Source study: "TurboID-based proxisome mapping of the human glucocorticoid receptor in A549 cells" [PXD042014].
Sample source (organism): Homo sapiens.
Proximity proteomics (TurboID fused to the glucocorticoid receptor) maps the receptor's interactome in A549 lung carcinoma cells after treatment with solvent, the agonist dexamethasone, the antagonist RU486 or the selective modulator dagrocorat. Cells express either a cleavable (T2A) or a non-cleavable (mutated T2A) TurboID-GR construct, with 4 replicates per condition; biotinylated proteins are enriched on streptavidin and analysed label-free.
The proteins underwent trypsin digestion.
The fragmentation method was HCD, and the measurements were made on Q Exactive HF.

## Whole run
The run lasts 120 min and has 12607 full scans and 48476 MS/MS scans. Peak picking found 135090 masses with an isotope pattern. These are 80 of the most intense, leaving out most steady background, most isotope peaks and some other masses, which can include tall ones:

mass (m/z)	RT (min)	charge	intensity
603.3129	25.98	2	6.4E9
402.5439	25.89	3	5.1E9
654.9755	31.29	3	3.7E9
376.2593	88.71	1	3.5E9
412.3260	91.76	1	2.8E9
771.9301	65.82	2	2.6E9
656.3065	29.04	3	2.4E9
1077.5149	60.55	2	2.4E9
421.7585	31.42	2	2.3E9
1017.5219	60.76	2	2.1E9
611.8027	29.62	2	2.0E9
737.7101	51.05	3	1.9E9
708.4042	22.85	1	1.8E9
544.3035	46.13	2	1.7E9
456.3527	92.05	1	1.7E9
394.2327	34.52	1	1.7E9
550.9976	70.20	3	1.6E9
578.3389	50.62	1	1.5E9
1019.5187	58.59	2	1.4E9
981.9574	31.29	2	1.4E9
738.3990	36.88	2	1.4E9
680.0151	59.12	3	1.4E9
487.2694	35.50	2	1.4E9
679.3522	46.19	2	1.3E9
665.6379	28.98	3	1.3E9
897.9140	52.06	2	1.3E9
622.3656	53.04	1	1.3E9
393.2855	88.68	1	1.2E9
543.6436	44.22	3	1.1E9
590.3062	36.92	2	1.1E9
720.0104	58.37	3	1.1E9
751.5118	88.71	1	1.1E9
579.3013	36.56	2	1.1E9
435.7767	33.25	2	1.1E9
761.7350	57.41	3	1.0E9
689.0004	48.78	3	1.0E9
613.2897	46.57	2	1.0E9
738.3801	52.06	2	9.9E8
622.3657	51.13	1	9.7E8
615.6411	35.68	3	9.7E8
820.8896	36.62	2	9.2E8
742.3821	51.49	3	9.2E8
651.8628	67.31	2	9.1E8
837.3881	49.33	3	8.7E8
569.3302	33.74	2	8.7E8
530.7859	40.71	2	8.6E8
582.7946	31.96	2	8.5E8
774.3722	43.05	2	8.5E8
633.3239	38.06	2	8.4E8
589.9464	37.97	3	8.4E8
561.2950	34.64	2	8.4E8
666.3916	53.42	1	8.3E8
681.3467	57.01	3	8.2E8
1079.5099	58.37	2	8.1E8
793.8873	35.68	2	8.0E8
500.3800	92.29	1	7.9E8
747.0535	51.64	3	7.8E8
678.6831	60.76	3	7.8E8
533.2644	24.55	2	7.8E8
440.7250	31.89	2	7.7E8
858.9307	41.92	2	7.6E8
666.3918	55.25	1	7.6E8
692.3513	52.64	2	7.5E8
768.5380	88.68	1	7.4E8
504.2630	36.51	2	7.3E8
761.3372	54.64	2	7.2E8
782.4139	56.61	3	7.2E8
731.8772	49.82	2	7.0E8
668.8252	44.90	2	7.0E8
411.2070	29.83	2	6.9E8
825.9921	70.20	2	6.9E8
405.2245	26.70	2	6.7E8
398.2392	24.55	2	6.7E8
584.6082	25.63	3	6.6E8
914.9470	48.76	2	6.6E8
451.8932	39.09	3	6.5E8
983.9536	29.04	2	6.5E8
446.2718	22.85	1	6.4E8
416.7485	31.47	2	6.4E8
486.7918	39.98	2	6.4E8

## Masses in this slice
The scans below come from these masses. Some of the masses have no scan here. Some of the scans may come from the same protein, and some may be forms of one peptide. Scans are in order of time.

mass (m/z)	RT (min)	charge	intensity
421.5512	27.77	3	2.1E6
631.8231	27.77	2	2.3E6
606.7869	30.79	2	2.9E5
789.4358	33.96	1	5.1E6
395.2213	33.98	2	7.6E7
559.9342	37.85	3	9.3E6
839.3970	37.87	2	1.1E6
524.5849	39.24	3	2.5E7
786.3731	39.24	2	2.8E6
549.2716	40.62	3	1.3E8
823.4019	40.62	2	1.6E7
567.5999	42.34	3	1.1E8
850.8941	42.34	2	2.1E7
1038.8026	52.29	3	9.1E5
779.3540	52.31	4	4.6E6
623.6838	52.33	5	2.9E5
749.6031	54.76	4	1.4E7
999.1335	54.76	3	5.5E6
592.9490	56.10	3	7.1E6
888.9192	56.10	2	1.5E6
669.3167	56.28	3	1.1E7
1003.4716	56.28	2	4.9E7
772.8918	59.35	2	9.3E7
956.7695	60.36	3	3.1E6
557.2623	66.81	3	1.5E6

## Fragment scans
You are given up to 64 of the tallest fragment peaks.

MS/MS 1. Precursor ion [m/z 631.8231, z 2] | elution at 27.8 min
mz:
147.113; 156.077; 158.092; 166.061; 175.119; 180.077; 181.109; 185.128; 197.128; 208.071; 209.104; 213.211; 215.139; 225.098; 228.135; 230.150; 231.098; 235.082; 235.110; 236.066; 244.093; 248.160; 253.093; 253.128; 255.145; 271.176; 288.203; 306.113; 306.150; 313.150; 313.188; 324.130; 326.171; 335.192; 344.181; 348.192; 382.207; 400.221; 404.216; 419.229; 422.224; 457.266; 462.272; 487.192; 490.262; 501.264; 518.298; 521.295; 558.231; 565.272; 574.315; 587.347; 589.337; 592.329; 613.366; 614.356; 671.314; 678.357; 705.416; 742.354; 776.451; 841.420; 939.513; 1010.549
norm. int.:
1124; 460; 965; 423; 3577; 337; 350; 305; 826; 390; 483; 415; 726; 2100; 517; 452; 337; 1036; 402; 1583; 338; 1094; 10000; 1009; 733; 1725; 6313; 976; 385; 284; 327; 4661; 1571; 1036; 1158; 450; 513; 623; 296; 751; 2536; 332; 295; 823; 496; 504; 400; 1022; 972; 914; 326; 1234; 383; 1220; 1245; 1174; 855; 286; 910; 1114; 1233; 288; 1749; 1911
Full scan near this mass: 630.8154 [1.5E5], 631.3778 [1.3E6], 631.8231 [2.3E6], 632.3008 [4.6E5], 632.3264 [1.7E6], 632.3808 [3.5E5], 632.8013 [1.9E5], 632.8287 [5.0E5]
Peptide: DHAYALAVSSTK, high
Peaks accounted for: {"y1": 147.113, "int. HA-CO": 181.109, "int. AL": 185.128, "int. HA": 209.104, "a2": 225.098, "y2-H2O": 230.150, "b2-H2O": 235.082, "int. AY": 235.110, "y2": 248.160, "b2": 253.093, "b3": 324.130, "y3": 335.192, "int. YAL": 348.192, "y4-H2O": 404.216, "int. AYAL": 419.229, "y4": 422.224, "b4": 487.192, "y5": 521.295, "b5": 558.231, "y6": 592.329, "b6": 671.314, "y7": 705.416, "b7": 742.354, "y8": 776.451, "b8": 841.420, "y9": 939.513, "y10": 1010.549}

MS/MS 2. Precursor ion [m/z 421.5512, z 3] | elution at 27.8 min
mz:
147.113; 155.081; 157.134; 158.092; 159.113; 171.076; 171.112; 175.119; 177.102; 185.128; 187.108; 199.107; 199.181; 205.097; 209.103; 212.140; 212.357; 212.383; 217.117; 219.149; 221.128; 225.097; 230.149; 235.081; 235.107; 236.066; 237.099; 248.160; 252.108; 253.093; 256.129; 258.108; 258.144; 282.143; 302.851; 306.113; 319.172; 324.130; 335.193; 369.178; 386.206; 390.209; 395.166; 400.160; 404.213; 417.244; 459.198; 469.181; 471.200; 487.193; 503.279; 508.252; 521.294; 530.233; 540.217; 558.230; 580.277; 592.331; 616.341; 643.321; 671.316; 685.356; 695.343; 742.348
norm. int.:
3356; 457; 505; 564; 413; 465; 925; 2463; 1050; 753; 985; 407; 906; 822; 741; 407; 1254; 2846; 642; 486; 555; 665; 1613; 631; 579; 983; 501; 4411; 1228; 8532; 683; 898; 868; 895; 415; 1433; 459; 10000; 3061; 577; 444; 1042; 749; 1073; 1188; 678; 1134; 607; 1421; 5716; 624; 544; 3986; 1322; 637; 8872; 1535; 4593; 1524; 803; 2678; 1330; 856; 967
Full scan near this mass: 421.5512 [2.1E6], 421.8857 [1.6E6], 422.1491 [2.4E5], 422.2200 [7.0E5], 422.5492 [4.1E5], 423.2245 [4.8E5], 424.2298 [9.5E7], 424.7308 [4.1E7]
The same neutral mass as scan 1, at another charge and at about the same time. Recurring here: that scan's b5, b6, b7, y1, y2, y3, y5 and y6.
Peptide: DHAYALAVSSTK, high
Peaks accounted for: {"y1": 147.113, "int. AL-CO": 157.134, "int. VS-CO": 159.113, "int. AV": 171.112, "int. AL": 185.128, "int. VS": 187.108, "int. HA": 209.103, "a2": 225.097, "y2-H2O": 230.149, "b2-H2O": 235.081, "int. AY": 235.107, "y2": 248.160, "b2": 253.093, "int. AVS": 258.144, "b3": 324.130, "y3": 335.193, "y4-H2O": 404.213, "a4": 459.198, "b4-H2O": 469.181, "b4": 487.193, "y5-H2O": 503.279, "y5": 521.294, "a5": 530.233, "b5-H2O": 540.217, "b5": 558.230, "y6": 592.331, "a6": 643.321, "b6": 671.316, "b7": 742.348}

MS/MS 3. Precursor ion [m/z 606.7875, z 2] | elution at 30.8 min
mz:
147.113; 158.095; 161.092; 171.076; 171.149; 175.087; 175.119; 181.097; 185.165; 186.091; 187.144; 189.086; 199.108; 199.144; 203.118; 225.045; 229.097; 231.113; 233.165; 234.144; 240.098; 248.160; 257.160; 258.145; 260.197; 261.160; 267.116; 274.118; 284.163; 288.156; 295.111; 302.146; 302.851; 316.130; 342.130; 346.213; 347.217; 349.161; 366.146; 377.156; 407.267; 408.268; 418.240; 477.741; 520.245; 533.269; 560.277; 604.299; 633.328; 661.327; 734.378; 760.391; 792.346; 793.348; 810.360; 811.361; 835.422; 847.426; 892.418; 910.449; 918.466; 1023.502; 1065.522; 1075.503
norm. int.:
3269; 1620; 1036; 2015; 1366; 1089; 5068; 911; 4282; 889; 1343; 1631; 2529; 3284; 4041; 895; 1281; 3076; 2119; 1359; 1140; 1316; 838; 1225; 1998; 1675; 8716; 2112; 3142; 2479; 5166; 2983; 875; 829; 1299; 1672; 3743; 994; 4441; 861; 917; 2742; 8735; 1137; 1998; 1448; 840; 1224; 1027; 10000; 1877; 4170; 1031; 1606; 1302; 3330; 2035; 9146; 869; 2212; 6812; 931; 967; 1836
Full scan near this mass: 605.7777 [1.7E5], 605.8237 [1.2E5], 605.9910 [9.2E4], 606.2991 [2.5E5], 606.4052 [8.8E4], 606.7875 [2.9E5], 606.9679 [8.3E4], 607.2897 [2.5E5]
Peptide: M[Oxidation]FASVGADGSVR, high
Peaks accounted for: {"y1-NH3": 158.095, "y1": 175.119, "b2-CH4SO": 231.113, "y2-NH3": 257.160, "int. ASV": 258.145, "a2": 267.116, "b2": 295.111, "b3": 366.146, "y4": 418.240, "y5": 533.269, "y6": 604.299, "y7": 661.327, "y8": 760.391, "y9": 847.426, "y10": 918.466, "y11": 1065.522}

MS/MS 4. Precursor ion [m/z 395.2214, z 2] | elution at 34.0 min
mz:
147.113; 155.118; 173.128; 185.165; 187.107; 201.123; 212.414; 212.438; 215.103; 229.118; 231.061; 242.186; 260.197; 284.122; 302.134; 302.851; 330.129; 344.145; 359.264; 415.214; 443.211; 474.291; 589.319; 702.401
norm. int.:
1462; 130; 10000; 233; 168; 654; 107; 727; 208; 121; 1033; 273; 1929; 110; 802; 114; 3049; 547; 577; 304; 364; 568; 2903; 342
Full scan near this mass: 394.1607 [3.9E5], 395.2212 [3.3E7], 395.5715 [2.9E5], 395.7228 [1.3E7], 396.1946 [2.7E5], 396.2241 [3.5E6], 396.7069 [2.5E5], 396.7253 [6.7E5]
Peptide: SLDDVIK, high
Peaks accounted for: {"y1": 147.113, "a2": 173.128, "int. DV-CO": 187.107, "b2": 201.123, "int. DV": 215.103, "int. LD": 229.118, "int. DD": 231.061, "y2-H2O": 242.186, "y2": 260.197, "int. DDV": 330.129, "int. LDD": 344.145, "y3": 359.264, "int. LDDV": 443.211, "y4": 474.291, "y5": 589.319, "y6": 702.401}

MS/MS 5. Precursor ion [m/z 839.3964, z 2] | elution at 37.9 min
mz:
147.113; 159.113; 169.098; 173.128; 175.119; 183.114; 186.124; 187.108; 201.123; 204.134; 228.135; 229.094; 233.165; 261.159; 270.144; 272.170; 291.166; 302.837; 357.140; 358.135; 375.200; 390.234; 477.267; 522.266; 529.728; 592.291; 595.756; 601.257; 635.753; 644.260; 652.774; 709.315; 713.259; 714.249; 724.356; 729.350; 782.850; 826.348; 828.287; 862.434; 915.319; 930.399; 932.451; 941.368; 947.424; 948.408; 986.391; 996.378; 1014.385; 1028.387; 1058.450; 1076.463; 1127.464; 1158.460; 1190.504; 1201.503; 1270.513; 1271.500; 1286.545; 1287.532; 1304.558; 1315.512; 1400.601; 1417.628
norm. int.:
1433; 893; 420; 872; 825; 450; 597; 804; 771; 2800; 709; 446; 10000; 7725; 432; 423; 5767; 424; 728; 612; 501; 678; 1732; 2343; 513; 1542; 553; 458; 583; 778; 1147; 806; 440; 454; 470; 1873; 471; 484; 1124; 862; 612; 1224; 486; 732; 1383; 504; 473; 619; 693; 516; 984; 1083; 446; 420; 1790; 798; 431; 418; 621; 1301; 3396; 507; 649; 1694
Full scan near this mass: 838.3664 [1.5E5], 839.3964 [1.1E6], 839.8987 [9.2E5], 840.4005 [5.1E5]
Peptide: IFINNEW[Dioxidation]HDSVSGK, fairly high
Peaks accounted for: {"y1": 147.113, "y2-H2O": 186.124, "y2-NH3": 187.108, "y2": 204.134, "int. IN": 228.135, "int. NN": 229.094, "a2": 233.165, "b2": 261.159, "y3": 291.166, "int. NNE": 358.135, "int. FIN": 375.200, "y4": 390.234, "y5": 477.267, "y9-H2O^2+": 529.728, "y6": 592.291, "y10^2+": 595.756, "y11-NH3^2+": 644.260, "y11^2+": 652.774, "y12^2+": 709.315, "y7": 729.350, "y13^2+": 782.850, "y8-NH3": 930.399, "y8": 947.424, "y9-H2O": 1058.450, "y9": 1076.463, "y10": 1190.504, "y11-H2O": 1286.545, "y11-NH3": 1287.532, "y11": 1304.558, "y12-NH3": 1400.601, "y12": 1417.628}

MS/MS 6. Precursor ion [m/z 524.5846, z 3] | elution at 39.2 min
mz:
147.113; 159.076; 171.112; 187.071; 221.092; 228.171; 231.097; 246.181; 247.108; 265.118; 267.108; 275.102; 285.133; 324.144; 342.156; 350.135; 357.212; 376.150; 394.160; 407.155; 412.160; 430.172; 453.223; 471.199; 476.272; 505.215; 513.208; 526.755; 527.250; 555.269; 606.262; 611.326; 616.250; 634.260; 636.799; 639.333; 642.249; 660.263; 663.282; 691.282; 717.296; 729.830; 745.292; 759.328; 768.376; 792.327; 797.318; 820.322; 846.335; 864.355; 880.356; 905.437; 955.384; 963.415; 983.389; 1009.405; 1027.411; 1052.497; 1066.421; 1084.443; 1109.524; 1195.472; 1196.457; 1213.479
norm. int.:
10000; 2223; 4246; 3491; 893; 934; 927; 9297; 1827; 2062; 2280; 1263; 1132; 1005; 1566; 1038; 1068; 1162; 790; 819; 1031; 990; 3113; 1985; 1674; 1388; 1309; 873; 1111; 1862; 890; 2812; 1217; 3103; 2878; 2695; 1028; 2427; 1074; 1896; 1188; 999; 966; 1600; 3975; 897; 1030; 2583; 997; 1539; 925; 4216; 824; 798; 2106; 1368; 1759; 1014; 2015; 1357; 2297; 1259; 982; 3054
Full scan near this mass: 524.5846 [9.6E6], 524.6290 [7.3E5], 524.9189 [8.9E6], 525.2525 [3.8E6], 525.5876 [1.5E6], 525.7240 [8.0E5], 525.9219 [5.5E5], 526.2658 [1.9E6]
Peptide: LGEYGFHEYTEVK, high
Peaks accounted for: {"y1": 147.113, "int. GE-CO": 159.076, "b2": 171.112, "int. GE": 187.071, "int. YG": 221.092, "y2-H2O": 228.171, "int. TE": 231.097, "y2": 246.181, "int. YT-H2O": 247.108, "int. YT": 265.118, "int. HE": 267.108, "int. FH": 285.133, "int. GFH": 342.156, "int. GEY": 350.135, "y3-H2O": 357.212, "int. EYT-H2O": 376.150, "int. EYT": 394.160, "int. GEYG": 407.155, "int. HEY-H2O": 412.160, "int. HEY": 430.172, "y7^2+": 453.223, "int. GFHE": 471.199, "y4": 476.272, "int. YGFH": 505.215, "y8^2+": 526.755, "y9^2+": 555.269, "y10^2+": 636.799, "y5": 639.333, "y12^2+": 729.830, "y6": 768.376, "y7": 905.437, "y8": 1052.497, "y9": 1109.524}

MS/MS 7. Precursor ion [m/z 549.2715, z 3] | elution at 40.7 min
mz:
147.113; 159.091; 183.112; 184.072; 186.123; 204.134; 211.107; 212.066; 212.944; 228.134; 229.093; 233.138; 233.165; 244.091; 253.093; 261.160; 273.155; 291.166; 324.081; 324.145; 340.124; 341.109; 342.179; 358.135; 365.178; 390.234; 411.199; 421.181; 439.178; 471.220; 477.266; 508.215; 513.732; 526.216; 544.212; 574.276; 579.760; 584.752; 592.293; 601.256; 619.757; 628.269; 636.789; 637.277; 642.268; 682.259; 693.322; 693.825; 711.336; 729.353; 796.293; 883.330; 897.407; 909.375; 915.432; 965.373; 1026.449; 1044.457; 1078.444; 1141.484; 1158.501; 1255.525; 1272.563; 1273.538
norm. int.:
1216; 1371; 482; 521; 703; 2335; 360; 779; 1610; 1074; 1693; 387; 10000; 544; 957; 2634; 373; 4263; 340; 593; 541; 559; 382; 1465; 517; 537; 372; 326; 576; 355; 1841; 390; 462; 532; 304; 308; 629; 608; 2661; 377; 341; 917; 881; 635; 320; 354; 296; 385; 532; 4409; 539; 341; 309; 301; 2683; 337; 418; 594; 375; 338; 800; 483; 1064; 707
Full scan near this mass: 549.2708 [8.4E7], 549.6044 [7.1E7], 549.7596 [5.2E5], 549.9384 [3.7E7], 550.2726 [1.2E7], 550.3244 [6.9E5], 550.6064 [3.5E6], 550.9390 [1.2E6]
Against scan 5, the neutral mass is about 31.99 Da lighter. Shared peaks include that scan's b2, y1, y2, y3, y4, y5, y6 and y7. Moved by the same mass, divided by the ion's charge: scan 5's y8 to 915.432, y10^2+ to 579.760, y11 to 1272.563, y11^2+ to 636.789, y12^2+ to 693.322.
Peptide: IFINNEWHDSVSGK, high
Peaks accounted for: {"y1": 147.113, "immonium W": 159.091, "y2-H2O": 186.123, "y2": 204.134, "int. IN": 228.134, "int. NN": 229.093, "a2": 233.165, "int. NE": 244.091, "int. HD": 253.093, "b2": 261.160, "y3-H2O": 273.155, "y3": 291.166, "int. WH": 324.145, "int. HDS": 340.124, "int. INN": 342.179, "int. NNE": 358.135, "y7^2+": 365.178, "y4": 390.234, "int. INNE": 471.220, "y5": 477.266, "y9-H2O^2+": 513.732, "int. NNEW": 544.212, "y6-H2O": 574.276, "y10^2+": 579.760, "y6": 592.293, "y11-NH3^2+": 628.269, "y11^2+": 636.789, "y12^2+": 693.322, "y12^2+ iso1": 693.825, "y7-H2O": 711.336, "y7": 729.353, "y8": 915.432, "y10-NH3": 1141.484, "y11-NH3": 1255.525, "y11": 1272.563}

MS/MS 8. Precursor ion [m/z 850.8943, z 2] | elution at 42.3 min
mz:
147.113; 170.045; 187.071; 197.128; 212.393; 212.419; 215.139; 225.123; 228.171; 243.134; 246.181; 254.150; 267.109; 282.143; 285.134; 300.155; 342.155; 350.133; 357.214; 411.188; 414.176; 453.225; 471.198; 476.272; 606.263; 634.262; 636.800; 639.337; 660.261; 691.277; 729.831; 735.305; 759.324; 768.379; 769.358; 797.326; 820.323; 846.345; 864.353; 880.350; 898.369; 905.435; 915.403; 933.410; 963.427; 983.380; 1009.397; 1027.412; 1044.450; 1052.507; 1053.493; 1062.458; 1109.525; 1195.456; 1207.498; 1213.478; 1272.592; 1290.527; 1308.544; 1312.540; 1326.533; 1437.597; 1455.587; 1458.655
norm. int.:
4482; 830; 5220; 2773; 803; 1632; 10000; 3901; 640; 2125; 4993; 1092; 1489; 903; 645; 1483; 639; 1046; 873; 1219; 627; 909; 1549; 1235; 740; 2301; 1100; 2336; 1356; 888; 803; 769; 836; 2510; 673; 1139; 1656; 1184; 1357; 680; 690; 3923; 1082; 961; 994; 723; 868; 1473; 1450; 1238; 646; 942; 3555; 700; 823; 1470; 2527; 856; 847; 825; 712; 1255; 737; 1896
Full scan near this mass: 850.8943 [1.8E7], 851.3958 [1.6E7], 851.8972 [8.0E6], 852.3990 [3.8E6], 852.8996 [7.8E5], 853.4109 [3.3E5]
Compared with scan 6, the neutral mass is about 129.04 Da heavier. Shared peaks include that scan's y5, y6, y7, y7^2+, y8, y9, y10^2+ and y12^2+. Moved by the same mass: that scan's b2 to 300.155 (b3 here).
Peptide: ELGEYGFHEYTEVK, high
Peaks accounted for: {"y1": 147.113, "int. GE": 187.071, "a2": 215.139, "b2-H2O": 225.123, "y2-H2O": 228.171, "b2": 243.134, "y2": 246.181, "int. HE": 267.109, "b3-H2O": 282.143, "int. FH": 285.134, "b3": 300.155, "int. GFH": 342.155, "int. GEY": 350.133, "y3-H2O": 357.214, "b4-H2O": 411.188, "int. FHE": 414.176, "y7^2+": 453.225, "int. GFHE": 471.198, "y4": 476.272, "y10^2+": 636.800, "y5": 639.337, "y12^2+": 729.831, "y6": 768.379, "y7": 905.435, "b8-H2O": 915.403, "b8": 933.410, "b9-H2O": 1044.450, "y8": 1052.507, "b9": 1062.458, "y9": 1109.525, "b10-H2O": 1207.498, "y10": 1272.592, "b11-H2O": 1308.544, "b12-H2O": 1437.597, "y12": 1458.655}

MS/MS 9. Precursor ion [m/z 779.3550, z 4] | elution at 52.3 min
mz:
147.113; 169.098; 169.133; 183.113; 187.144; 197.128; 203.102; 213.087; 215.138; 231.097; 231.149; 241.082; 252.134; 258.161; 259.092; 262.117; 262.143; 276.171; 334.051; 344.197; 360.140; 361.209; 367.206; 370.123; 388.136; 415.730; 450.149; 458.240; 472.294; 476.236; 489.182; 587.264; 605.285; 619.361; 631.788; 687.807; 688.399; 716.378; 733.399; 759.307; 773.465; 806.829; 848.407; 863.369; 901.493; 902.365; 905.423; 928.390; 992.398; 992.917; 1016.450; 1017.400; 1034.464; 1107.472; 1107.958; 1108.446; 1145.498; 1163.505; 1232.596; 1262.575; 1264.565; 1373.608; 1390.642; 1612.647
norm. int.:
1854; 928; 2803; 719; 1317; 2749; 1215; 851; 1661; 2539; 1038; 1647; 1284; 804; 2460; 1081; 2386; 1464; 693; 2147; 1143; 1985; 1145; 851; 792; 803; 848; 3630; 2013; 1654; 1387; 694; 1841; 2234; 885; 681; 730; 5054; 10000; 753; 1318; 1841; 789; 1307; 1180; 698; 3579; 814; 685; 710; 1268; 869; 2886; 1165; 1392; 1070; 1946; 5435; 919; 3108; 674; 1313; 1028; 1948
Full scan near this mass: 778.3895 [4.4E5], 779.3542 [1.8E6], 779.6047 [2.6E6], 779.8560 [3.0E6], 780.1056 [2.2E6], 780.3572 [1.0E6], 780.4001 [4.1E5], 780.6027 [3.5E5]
Peptide: KFPVFNPATEEELC[Cysteinyl]QVEEGDKEDVDK, fairly high
Peaks accounted for: {"y1": 147.113, "int. PA": 169.098, "int. PV-CO": 169.133, "int. PV": 197.128, "int. TE-CO": 203.102, "int. TE-H2O": 213.087, "int. TE": 231.097, "int. EE-H2O": 241.082, "b2-H2O": 258.161, "int. EE": 259.092, "int. FN": 262.117, "y2": 262.143, "b2": 276.171, "int. FPV": 344.197, "int. TEE": 360.140, "y3": 361.209, "b6^2+": 367.206, "int. EEE-H2O": 370.123, "int. EEE": 388.136, "b7^2+": 415.730, "int. C[Cysteinyl]QV": 450.149, "int. PVFN": 458.240, "b4": 472.294, "y4": 476.236, "int. TEEE": 489.182, "y5-H2O": 587.264, "y5": 605.285, "b5": 619.361, "y11^2+": 631.788, "b6-NH3": 716.378, "b6": 733.399, "y13^2+": 806.829, "y7": 848.407, "y14^2+": 863.369, "b8": 901.493, "y8": 905.423, "y9-H2O": 1016.450, "y9": 1034.464, "y10-H2O": 1145.498, "y10": 1163.505, "y11": 1262.575, "y12-NH3": 1373.608, "y12": 1390.642, "y13": 1612.647}

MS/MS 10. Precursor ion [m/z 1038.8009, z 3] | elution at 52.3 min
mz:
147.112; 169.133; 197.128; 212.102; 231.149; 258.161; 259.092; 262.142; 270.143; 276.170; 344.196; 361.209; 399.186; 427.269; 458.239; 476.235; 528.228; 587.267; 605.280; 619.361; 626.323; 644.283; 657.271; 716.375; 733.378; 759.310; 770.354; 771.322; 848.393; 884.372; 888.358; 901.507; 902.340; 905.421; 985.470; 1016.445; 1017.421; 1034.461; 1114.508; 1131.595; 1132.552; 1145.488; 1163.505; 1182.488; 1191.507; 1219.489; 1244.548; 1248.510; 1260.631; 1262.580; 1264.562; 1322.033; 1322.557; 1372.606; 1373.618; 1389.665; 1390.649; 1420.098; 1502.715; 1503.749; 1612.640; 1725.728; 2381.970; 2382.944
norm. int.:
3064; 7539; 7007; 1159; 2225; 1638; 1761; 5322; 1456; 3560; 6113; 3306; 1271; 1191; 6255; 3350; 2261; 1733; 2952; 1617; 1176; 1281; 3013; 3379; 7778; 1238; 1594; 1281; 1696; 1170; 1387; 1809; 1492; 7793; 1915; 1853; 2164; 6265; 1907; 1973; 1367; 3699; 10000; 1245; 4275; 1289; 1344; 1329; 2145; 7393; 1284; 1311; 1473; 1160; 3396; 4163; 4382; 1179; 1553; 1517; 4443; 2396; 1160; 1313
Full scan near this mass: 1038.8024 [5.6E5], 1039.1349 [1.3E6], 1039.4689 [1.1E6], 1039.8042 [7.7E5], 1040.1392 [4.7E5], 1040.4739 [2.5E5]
The same neutral mass as scan 9, at another charge and at about the same time. Shared peaks include that scan's y5, y7, y8, y9, y10, y11, y12 and y13.
Peptide: KFPVFNPATEEELC[Cysteinyl]QVEEGDKEDVDK, fairly high
Peaks accounted for: {"y1": 147.112, "int. PV-CO": 169.133, "int. PV": 197.128, "int. NP": 212.102, "b2-H2O": 258.161, "int. EE": 259.092, "y2": 262.142, "int. PAT": 270.143, "b2": 276.170, "int. FPV": 344.196, "y3": 361.209, "int. PATE": 399.186, "int. PVFN": 458.239, "y4": 476.235, "int. PATEE": 528.228, "y5-H2O": 587.267, "y5": 605.280, "b5": 619.361, "int. PATEEE": 657.271, "b6-NH3": 716.375, "y6": 733.378, "y7": 848.393, "b8": 901.507, "y8": 905.421, "y9-H2O": 1016.445, "y9-NH3": 1017.421, "y9": 1034.461, "b10": 1131.595, "y10-H2O": 1145.488, "y10": 1163.505, "b20-H2O^2+": 1182.488, "b20^2+": 1191.507, "y11-H2O": 1244.548, "y21^2+": 1248.510, "b11": 1260.631, "y11": 1262.580, "y22^2+": 1322.033, "y12-H2O": 1372.606, "y12-NH3": 1373.618, "b12": 1389.665, "y12": 1390.649, "y24^2+": 1420.098, "y13": 1612.640, "y14": 1725.728, "y20": 2381.970}

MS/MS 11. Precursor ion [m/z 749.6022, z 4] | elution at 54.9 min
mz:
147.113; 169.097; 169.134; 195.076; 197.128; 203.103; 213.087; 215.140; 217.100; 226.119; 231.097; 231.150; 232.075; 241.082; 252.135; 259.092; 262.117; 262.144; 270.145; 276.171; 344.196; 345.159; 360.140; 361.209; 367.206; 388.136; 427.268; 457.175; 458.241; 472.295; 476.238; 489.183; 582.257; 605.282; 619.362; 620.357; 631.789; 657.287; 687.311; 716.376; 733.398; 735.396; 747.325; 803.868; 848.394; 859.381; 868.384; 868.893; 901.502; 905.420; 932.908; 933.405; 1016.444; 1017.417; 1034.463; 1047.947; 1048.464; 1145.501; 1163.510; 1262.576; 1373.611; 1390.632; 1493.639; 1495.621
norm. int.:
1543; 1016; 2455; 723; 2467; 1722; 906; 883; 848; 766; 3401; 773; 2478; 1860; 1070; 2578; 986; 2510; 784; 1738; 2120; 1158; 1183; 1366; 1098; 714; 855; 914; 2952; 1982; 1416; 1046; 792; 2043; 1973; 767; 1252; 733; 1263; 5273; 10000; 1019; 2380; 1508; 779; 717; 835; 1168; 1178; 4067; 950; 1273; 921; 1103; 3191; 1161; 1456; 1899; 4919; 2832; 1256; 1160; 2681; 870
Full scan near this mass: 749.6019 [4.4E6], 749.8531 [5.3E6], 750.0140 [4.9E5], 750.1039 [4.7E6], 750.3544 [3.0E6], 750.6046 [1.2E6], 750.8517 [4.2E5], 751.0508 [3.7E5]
Compared with scan 10, the neutral mass is about 119.00 Da lighter. Recurring here: that scan's y4, y5, y7, y8, y9, y10, y11 and y12. Shifted by that mass: that scan's y13 to 1493.639.
Peptide: KFPVFNPATEEELCQVEEGDKEDVDK, high
Peaks accounted for: {"y1": 147.113, "int. PA": 169.097, "int. PV-CO": 169.134, "int. PV": 197.128, "int. TE-CO": 203.103, "int. TE-H2O": 213.087, "int. LC": 217.100, "int. TE": 231.097, "int. CQ": 232.075, "int. EE-H2O": 241.082, "int. PAT-H2O": 252.135, "int. EE": 259.092, "int. FN": 262.117, "y2": 262.144, "int. PAT": 270.145, "b2": 276.171, "int. FPV": 344.196, "int. LCQ": 345.159, "int. TEE": 360.140, "y3": 361.209, "b6^2+": 367.206, "int. EEE": 388.136, "int. PVFN": 458.241, "b4": 472.295, "y4": 476.238, "int. TEEE": 489.183, "y10^2+": 582.257, "y5": 605.282, "b5": 619.362, "y11^2+": 631.789, "y12-NH3^2+": 687.311, "b6-NH3": 716.376, "b6": 733.398, "y13^2+": 747.325, "y14^2+": 803.868, "y7": 848.394, "y15-H2O^2+": 859.381, "y15^2+": 868.384, "y15^2+ iso1": 868.893, "b8": 901.502, "y8": 905.420, "y16^2+": 932.908, "y16^2+ iso1": 933.405, "y9-H2O": 1016.444, "y9": 1034.463, "y18^2+": 1047.947, "y10-H2O": 1145.501, "y10": 1163.510, "y11": 1262.576, "y12-NH3": 1373.611, "y12": 1390.632, "y13": 1493.639}

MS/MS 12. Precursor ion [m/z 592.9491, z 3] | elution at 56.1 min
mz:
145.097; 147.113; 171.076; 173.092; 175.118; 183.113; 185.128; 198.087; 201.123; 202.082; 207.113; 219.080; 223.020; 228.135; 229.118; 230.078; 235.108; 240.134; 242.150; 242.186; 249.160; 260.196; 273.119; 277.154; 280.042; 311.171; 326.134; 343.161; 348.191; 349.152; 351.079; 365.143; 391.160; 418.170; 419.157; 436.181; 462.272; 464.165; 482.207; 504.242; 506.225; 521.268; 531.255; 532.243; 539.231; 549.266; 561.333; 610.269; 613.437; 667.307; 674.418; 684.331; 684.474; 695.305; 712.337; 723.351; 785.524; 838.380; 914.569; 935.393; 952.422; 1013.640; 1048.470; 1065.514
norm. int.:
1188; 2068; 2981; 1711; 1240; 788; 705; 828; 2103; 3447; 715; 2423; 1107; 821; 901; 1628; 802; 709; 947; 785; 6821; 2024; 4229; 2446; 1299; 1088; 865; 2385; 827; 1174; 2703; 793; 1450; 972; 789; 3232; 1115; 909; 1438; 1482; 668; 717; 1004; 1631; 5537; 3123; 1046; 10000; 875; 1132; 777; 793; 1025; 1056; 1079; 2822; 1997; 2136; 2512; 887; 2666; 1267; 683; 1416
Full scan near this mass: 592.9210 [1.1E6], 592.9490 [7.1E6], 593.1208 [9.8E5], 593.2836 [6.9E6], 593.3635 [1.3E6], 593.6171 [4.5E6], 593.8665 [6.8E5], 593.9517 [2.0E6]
Peptide: LYSNAYLNDLAGC[Cysteinyl]IK, fairly high
Peaks accounted for: {"y1": 147.113, "int. LA": 185.128, "int. DL-CO": 201.123, "int. SN": 202.082, "int. AY-CO": 207.113, "int. LN": 228.135, "int. DL": 229.118, "int. ND": 230.078, "int. AY": 235.108, "int. LAG": 242.150, "y2-H2O": 242.186, "a2": 249.160, "y2": 260.196, "int. SNA": 273.119, "b2": 277.154, "int. GC[Cysteinyl]": 280.042, "int. LND": 343.161, "int. AYL": 348.191, "int. NAY": 349.152, "int. AGC[Cysteinyl]": 351.079, "int. YSN": 365.143, "int. YSNA": 436.181, "int. LAGC[Cysteinyl]": 464.165, "y3": 482.207, "int. YLND": 506.225, "a5": 521.268, "b5-H2O": 531.255, "b5-NH3": 532.243, "y4": 539.231, "b5": 549.266, "y5": 610.269, "b6-NH3": 695.305, "y6": 723.351, "y7": 838.380, "y8-NH3": 935.393, "y8": 952.422, "y9-NH3": 1048.470, "y9": 1065.514}

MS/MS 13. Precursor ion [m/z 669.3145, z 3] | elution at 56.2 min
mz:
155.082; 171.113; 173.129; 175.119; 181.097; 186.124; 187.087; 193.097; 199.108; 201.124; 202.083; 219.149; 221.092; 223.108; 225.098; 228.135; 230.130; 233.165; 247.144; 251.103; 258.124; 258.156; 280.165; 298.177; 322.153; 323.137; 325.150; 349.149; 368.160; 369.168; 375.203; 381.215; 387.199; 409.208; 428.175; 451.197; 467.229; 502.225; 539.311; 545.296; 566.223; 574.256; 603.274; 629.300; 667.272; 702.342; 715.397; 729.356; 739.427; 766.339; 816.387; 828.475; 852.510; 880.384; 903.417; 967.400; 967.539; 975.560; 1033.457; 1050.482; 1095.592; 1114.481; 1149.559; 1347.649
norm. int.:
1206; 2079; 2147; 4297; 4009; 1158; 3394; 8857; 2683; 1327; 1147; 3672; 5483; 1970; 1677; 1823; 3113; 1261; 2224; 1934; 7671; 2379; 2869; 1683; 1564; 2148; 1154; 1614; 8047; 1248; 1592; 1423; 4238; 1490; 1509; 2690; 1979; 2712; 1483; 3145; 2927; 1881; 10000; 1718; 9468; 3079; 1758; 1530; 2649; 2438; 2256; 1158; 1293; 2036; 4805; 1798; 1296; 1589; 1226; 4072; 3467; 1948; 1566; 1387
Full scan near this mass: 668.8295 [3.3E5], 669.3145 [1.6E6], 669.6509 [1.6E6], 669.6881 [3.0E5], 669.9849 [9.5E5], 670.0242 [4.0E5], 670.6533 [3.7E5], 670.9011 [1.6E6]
Peptide: GYFVQPTVFSNVTDEM[Oxidation]R, high
Peaks accounted for: {"y1": 175.119, "a2": 193.097, "b2": 221.092, "y2-CH4SO": 258.156, "int. PTV-H2O": 280.165, "int. PTV": 298.177, "y2": 322.153, "int. FSN": 349.149, "b3": 368.160, "int. FVQ": 375.203, "y3-CH4SO": 387.199, "y3": 451.197, "b4": 467.229, "y4-CH4SO": 502.225, "y4": 566.223, "y5-CH4SO": 603.274, "y5": 667.272, "y6-CH4SO": 702.342, "y6": 766.339, "y7-CH4SO": 816.387, "y7": 880.384, "y8-CH4SO": 903.417, "y9-CH4SO": 1050.482, "y9": 1114.481, "y10-CH4SO": 1149.559, "y12-CH4SO": 1347.649}

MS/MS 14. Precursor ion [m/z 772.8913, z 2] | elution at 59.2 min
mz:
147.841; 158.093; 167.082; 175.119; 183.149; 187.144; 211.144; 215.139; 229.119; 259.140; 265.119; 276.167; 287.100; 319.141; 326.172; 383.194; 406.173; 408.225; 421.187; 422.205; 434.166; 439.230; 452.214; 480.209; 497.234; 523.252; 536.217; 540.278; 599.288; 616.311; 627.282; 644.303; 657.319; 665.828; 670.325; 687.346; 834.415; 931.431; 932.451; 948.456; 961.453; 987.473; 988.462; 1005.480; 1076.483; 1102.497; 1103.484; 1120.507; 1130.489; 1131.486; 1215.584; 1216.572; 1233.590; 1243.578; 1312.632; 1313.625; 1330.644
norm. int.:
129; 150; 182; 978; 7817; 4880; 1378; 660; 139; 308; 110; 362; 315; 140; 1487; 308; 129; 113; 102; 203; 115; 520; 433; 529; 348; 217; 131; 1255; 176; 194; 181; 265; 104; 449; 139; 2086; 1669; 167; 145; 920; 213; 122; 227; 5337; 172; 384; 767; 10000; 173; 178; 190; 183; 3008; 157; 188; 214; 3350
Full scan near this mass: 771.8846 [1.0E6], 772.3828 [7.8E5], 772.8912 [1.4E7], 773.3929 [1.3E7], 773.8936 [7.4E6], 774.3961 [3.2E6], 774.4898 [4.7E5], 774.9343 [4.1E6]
Peptide: TIPIDGNFFTYTR, high
Peaks accounted for: {"y1-NH3": 158.093, "y1": 175.119, "int. IP-CO": 183.149, "a2": 187.144, "int. IP": 211.144, "b2": 215.139, "int. ID": 229.119, "y2-NH3": 259.140, "int. TY": 265.119, "y2": 276.167, "int. DGN": 287.100, "int. GNF": 319.141, "int. PID": 326.172, "int. PIDG": 383.194, "y3-NH3": 422.205, "int. DGNF": 434.166, "y3": 439.230, "int. PIDGN": 497.234, "y4-NH3": 523.252, "y4": 540.278, "int. PIDGNF": 644.303, "y11^2+": 665.828, "y5-NH3": 670.325, "y5": 687.346, "y6": 834.415, "y7-NH3": 931.431, "y7": 948.456, "y8-H2O": 987.473, "y8": 1005.480, "y9-H2O": 1102.497, "y9-NH3": 1103.484, "y9": 1120.507, "y10-H2O": 1215.584, "y10-NH3": 1216.572, "y10": 1233.590, "y11-H2O": 1312.632, "y11-NH3": 1313.625, "y11": 1330.644}

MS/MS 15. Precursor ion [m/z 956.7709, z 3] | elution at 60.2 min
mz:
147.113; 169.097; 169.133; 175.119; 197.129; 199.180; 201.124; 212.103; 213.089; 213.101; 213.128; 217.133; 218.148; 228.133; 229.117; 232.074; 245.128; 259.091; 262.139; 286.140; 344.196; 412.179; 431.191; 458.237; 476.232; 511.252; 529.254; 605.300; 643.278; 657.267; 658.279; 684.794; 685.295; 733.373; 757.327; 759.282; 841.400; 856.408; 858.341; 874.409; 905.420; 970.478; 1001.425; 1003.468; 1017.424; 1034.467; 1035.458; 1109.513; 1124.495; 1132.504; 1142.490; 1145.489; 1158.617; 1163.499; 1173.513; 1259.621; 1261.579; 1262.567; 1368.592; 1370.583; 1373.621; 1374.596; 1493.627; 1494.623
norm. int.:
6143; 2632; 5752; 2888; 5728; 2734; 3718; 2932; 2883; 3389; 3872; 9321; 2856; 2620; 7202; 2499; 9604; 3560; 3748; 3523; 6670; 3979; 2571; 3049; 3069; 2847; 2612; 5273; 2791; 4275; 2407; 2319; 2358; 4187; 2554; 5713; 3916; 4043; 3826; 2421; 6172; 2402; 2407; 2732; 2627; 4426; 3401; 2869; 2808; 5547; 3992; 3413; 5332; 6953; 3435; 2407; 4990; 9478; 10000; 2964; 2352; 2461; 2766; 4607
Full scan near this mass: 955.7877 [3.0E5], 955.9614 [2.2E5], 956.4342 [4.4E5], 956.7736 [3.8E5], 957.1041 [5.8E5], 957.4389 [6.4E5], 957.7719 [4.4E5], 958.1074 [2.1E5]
Peptide: FPVFNPATEEELCQVEEGDKEDVDK isolated at M+1, fairly high
Peaks accounted for: {"y1": 147.113, "a2": 217.133, "b2": 245.128, "y2": 262.139, "b3": 344.196, "int. PVFN": 458.237, "y4": 476.232, "b5": 605.300, "int. PATEEE": 657.267, "y6": 733.373, "y8": 905.420, "y9-NH3": 1017.424, "y9": 1034.467, "y10-H2O": 1145.489, "y10": 1163.499, "b11": 1261.579, "y11": 1262.567, "y12-NH3": 1373.621, "y13": 1493.627, "y13 iso1": 1494.623}

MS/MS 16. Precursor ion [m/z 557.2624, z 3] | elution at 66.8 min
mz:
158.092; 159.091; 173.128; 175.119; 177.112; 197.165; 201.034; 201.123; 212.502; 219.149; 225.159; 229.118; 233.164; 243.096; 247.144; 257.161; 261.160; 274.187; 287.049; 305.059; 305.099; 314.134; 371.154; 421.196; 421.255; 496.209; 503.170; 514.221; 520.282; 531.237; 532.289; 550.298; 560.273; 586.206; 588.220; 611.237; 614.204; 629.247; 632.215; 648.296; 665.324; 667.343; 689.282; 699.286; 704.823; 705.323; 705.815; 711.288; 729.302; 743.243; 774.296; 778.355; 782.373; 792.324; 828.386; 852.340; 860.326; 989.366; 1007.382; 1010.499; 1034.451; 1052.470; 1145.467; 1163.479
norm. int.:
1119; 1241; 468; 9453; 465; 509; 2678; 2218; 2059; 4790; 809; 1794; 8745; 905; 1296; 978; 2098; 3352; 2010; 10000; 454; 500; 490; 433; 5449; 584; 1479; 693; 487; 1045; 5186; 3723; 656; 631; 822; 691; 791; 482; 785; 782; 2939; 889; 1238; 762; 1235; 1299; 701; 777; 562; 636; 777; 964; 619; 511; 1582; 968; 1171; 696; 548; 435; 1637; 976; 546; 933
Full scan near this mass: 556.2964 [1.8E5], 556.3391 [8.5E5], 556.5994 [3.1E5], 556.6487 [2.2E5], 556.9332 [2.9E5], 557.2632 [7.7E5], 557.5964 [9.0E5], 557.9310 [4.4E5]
Peptide: IFVEESIYDEFVR with an aluminium ion in place of three protons (+23.958 Da); the site is not settled, fairly high
Peaks accounted for: {"y1-NH3": 158.092, "int. SI-CO": 173.128, "y1": 175.119, "int. SI": 201.123, "int. FV-CO": 219.149, "int. VE": 229.118, "a2": 233.164, "int. FV": 247.144, "y2-NH3": 257.161, "b2": 261.160, "y2": 274.187, "y3": 421.255, "int. SIYD[Cation:Al]": 503.170, "y4-H2O": 532.289, "y4": 550.298, "y5": 689.282, "y6": 852.340, "y8-H2O": 1034.451, "y8": 1052.470}

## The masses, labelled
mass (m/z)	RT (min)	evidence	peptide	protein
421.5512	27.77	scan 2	DHAYALAVSSTK	OXSM
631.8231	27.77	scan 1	DHAYALAVSSTK	OXSM
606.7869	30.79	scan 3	M[Oxidation]FASVGADGSVR	DCAF7
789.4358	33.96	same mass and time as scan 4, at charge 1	SLDDVIK	ALDH1A1
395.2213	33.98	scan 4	SLDDVIK	ALDH1A1
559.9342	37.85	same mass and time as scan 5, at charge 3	IFINNEW[Dioxidation]HDSVSGK	ALDH1A1
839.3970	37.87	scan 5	IFINNEW[Dioxidation]HDSVSGK	ALDH1A1
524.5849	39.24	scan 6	LGEYGFHEYTEVK	ALDH1A1
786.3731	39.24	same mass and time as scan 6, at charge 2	LGEYGFHEYTEVK	ALDH1A1
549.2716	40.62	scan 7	IFINNEWHDSVSGK	ALDH1A1
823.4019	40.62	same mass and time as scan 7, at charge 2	IFINNEWHDSVSGK	ALDH1A1
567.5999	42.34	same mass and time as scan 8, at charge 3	ELGEYGFHEYTEVK	ALDH1A1
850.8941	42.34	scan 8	ELGEYGFHEYTEVK	ALDH1A1
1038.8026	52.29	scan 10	KFPVFNPATEEELC[Cysteinyl]QVEEGDKEDVDK	ALDH1A1
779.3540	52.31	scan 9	KFPVFNPATEEELC[Cysteinyl]QVEEGDKEDVDK	ALDH1A1
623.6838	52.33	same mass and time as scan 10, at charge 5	KFPVFNPATEEELC[Cysteinyl]QVEEGDKEDVDK	ALDH1A1
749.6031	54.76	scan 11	KFPVFNPATEEELCQVEEGDKEDVDK	ALDH1A1
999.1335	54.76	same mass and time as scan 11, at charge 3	KFPVFNPATEEELCQVEEGDKEDVDK	ALDH1A1
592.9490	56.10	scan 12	LYSNAYLNDLAGC[Cysteinyl]IK	ALDH1A1
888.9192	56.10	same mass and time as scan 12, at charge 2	LYSNAYLNDLAGC[Cysteinyl]IK	ALDH1A1
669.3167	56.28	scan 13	GYFVQPTVFSNVTDEM[Oxidation]R	ALDH1A1
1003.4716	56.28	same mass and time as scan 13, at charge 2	GYFVQPTVFSNVTDEM[Oxidation]R	ALDH1A1
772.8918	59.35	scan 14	TIPIDGNFFTYTR	ALDH1A1
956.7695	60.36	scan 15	FPVFNPATEEELCQVEEGDKEDVDK isolated at M+1	ALDH1A1
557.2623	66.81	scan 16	IFVEESIYDEFVR with an aluminium ion in place of three protons (+23.958 Da); the site is not settled	ALDH1A1

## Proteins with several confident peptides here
- Scans 4, 5, 6, 7, 8, 9, 10, 11, 12, 13, 14, 15 and 16: 10 peptides of Aldehyde dehydrogenase 1A1 (ALDH1A1, P00352). These scans cover residues 23-62, 114-128, 144-156, 309-321, 379-395, 413-419 and 477-490 of its 501 residues.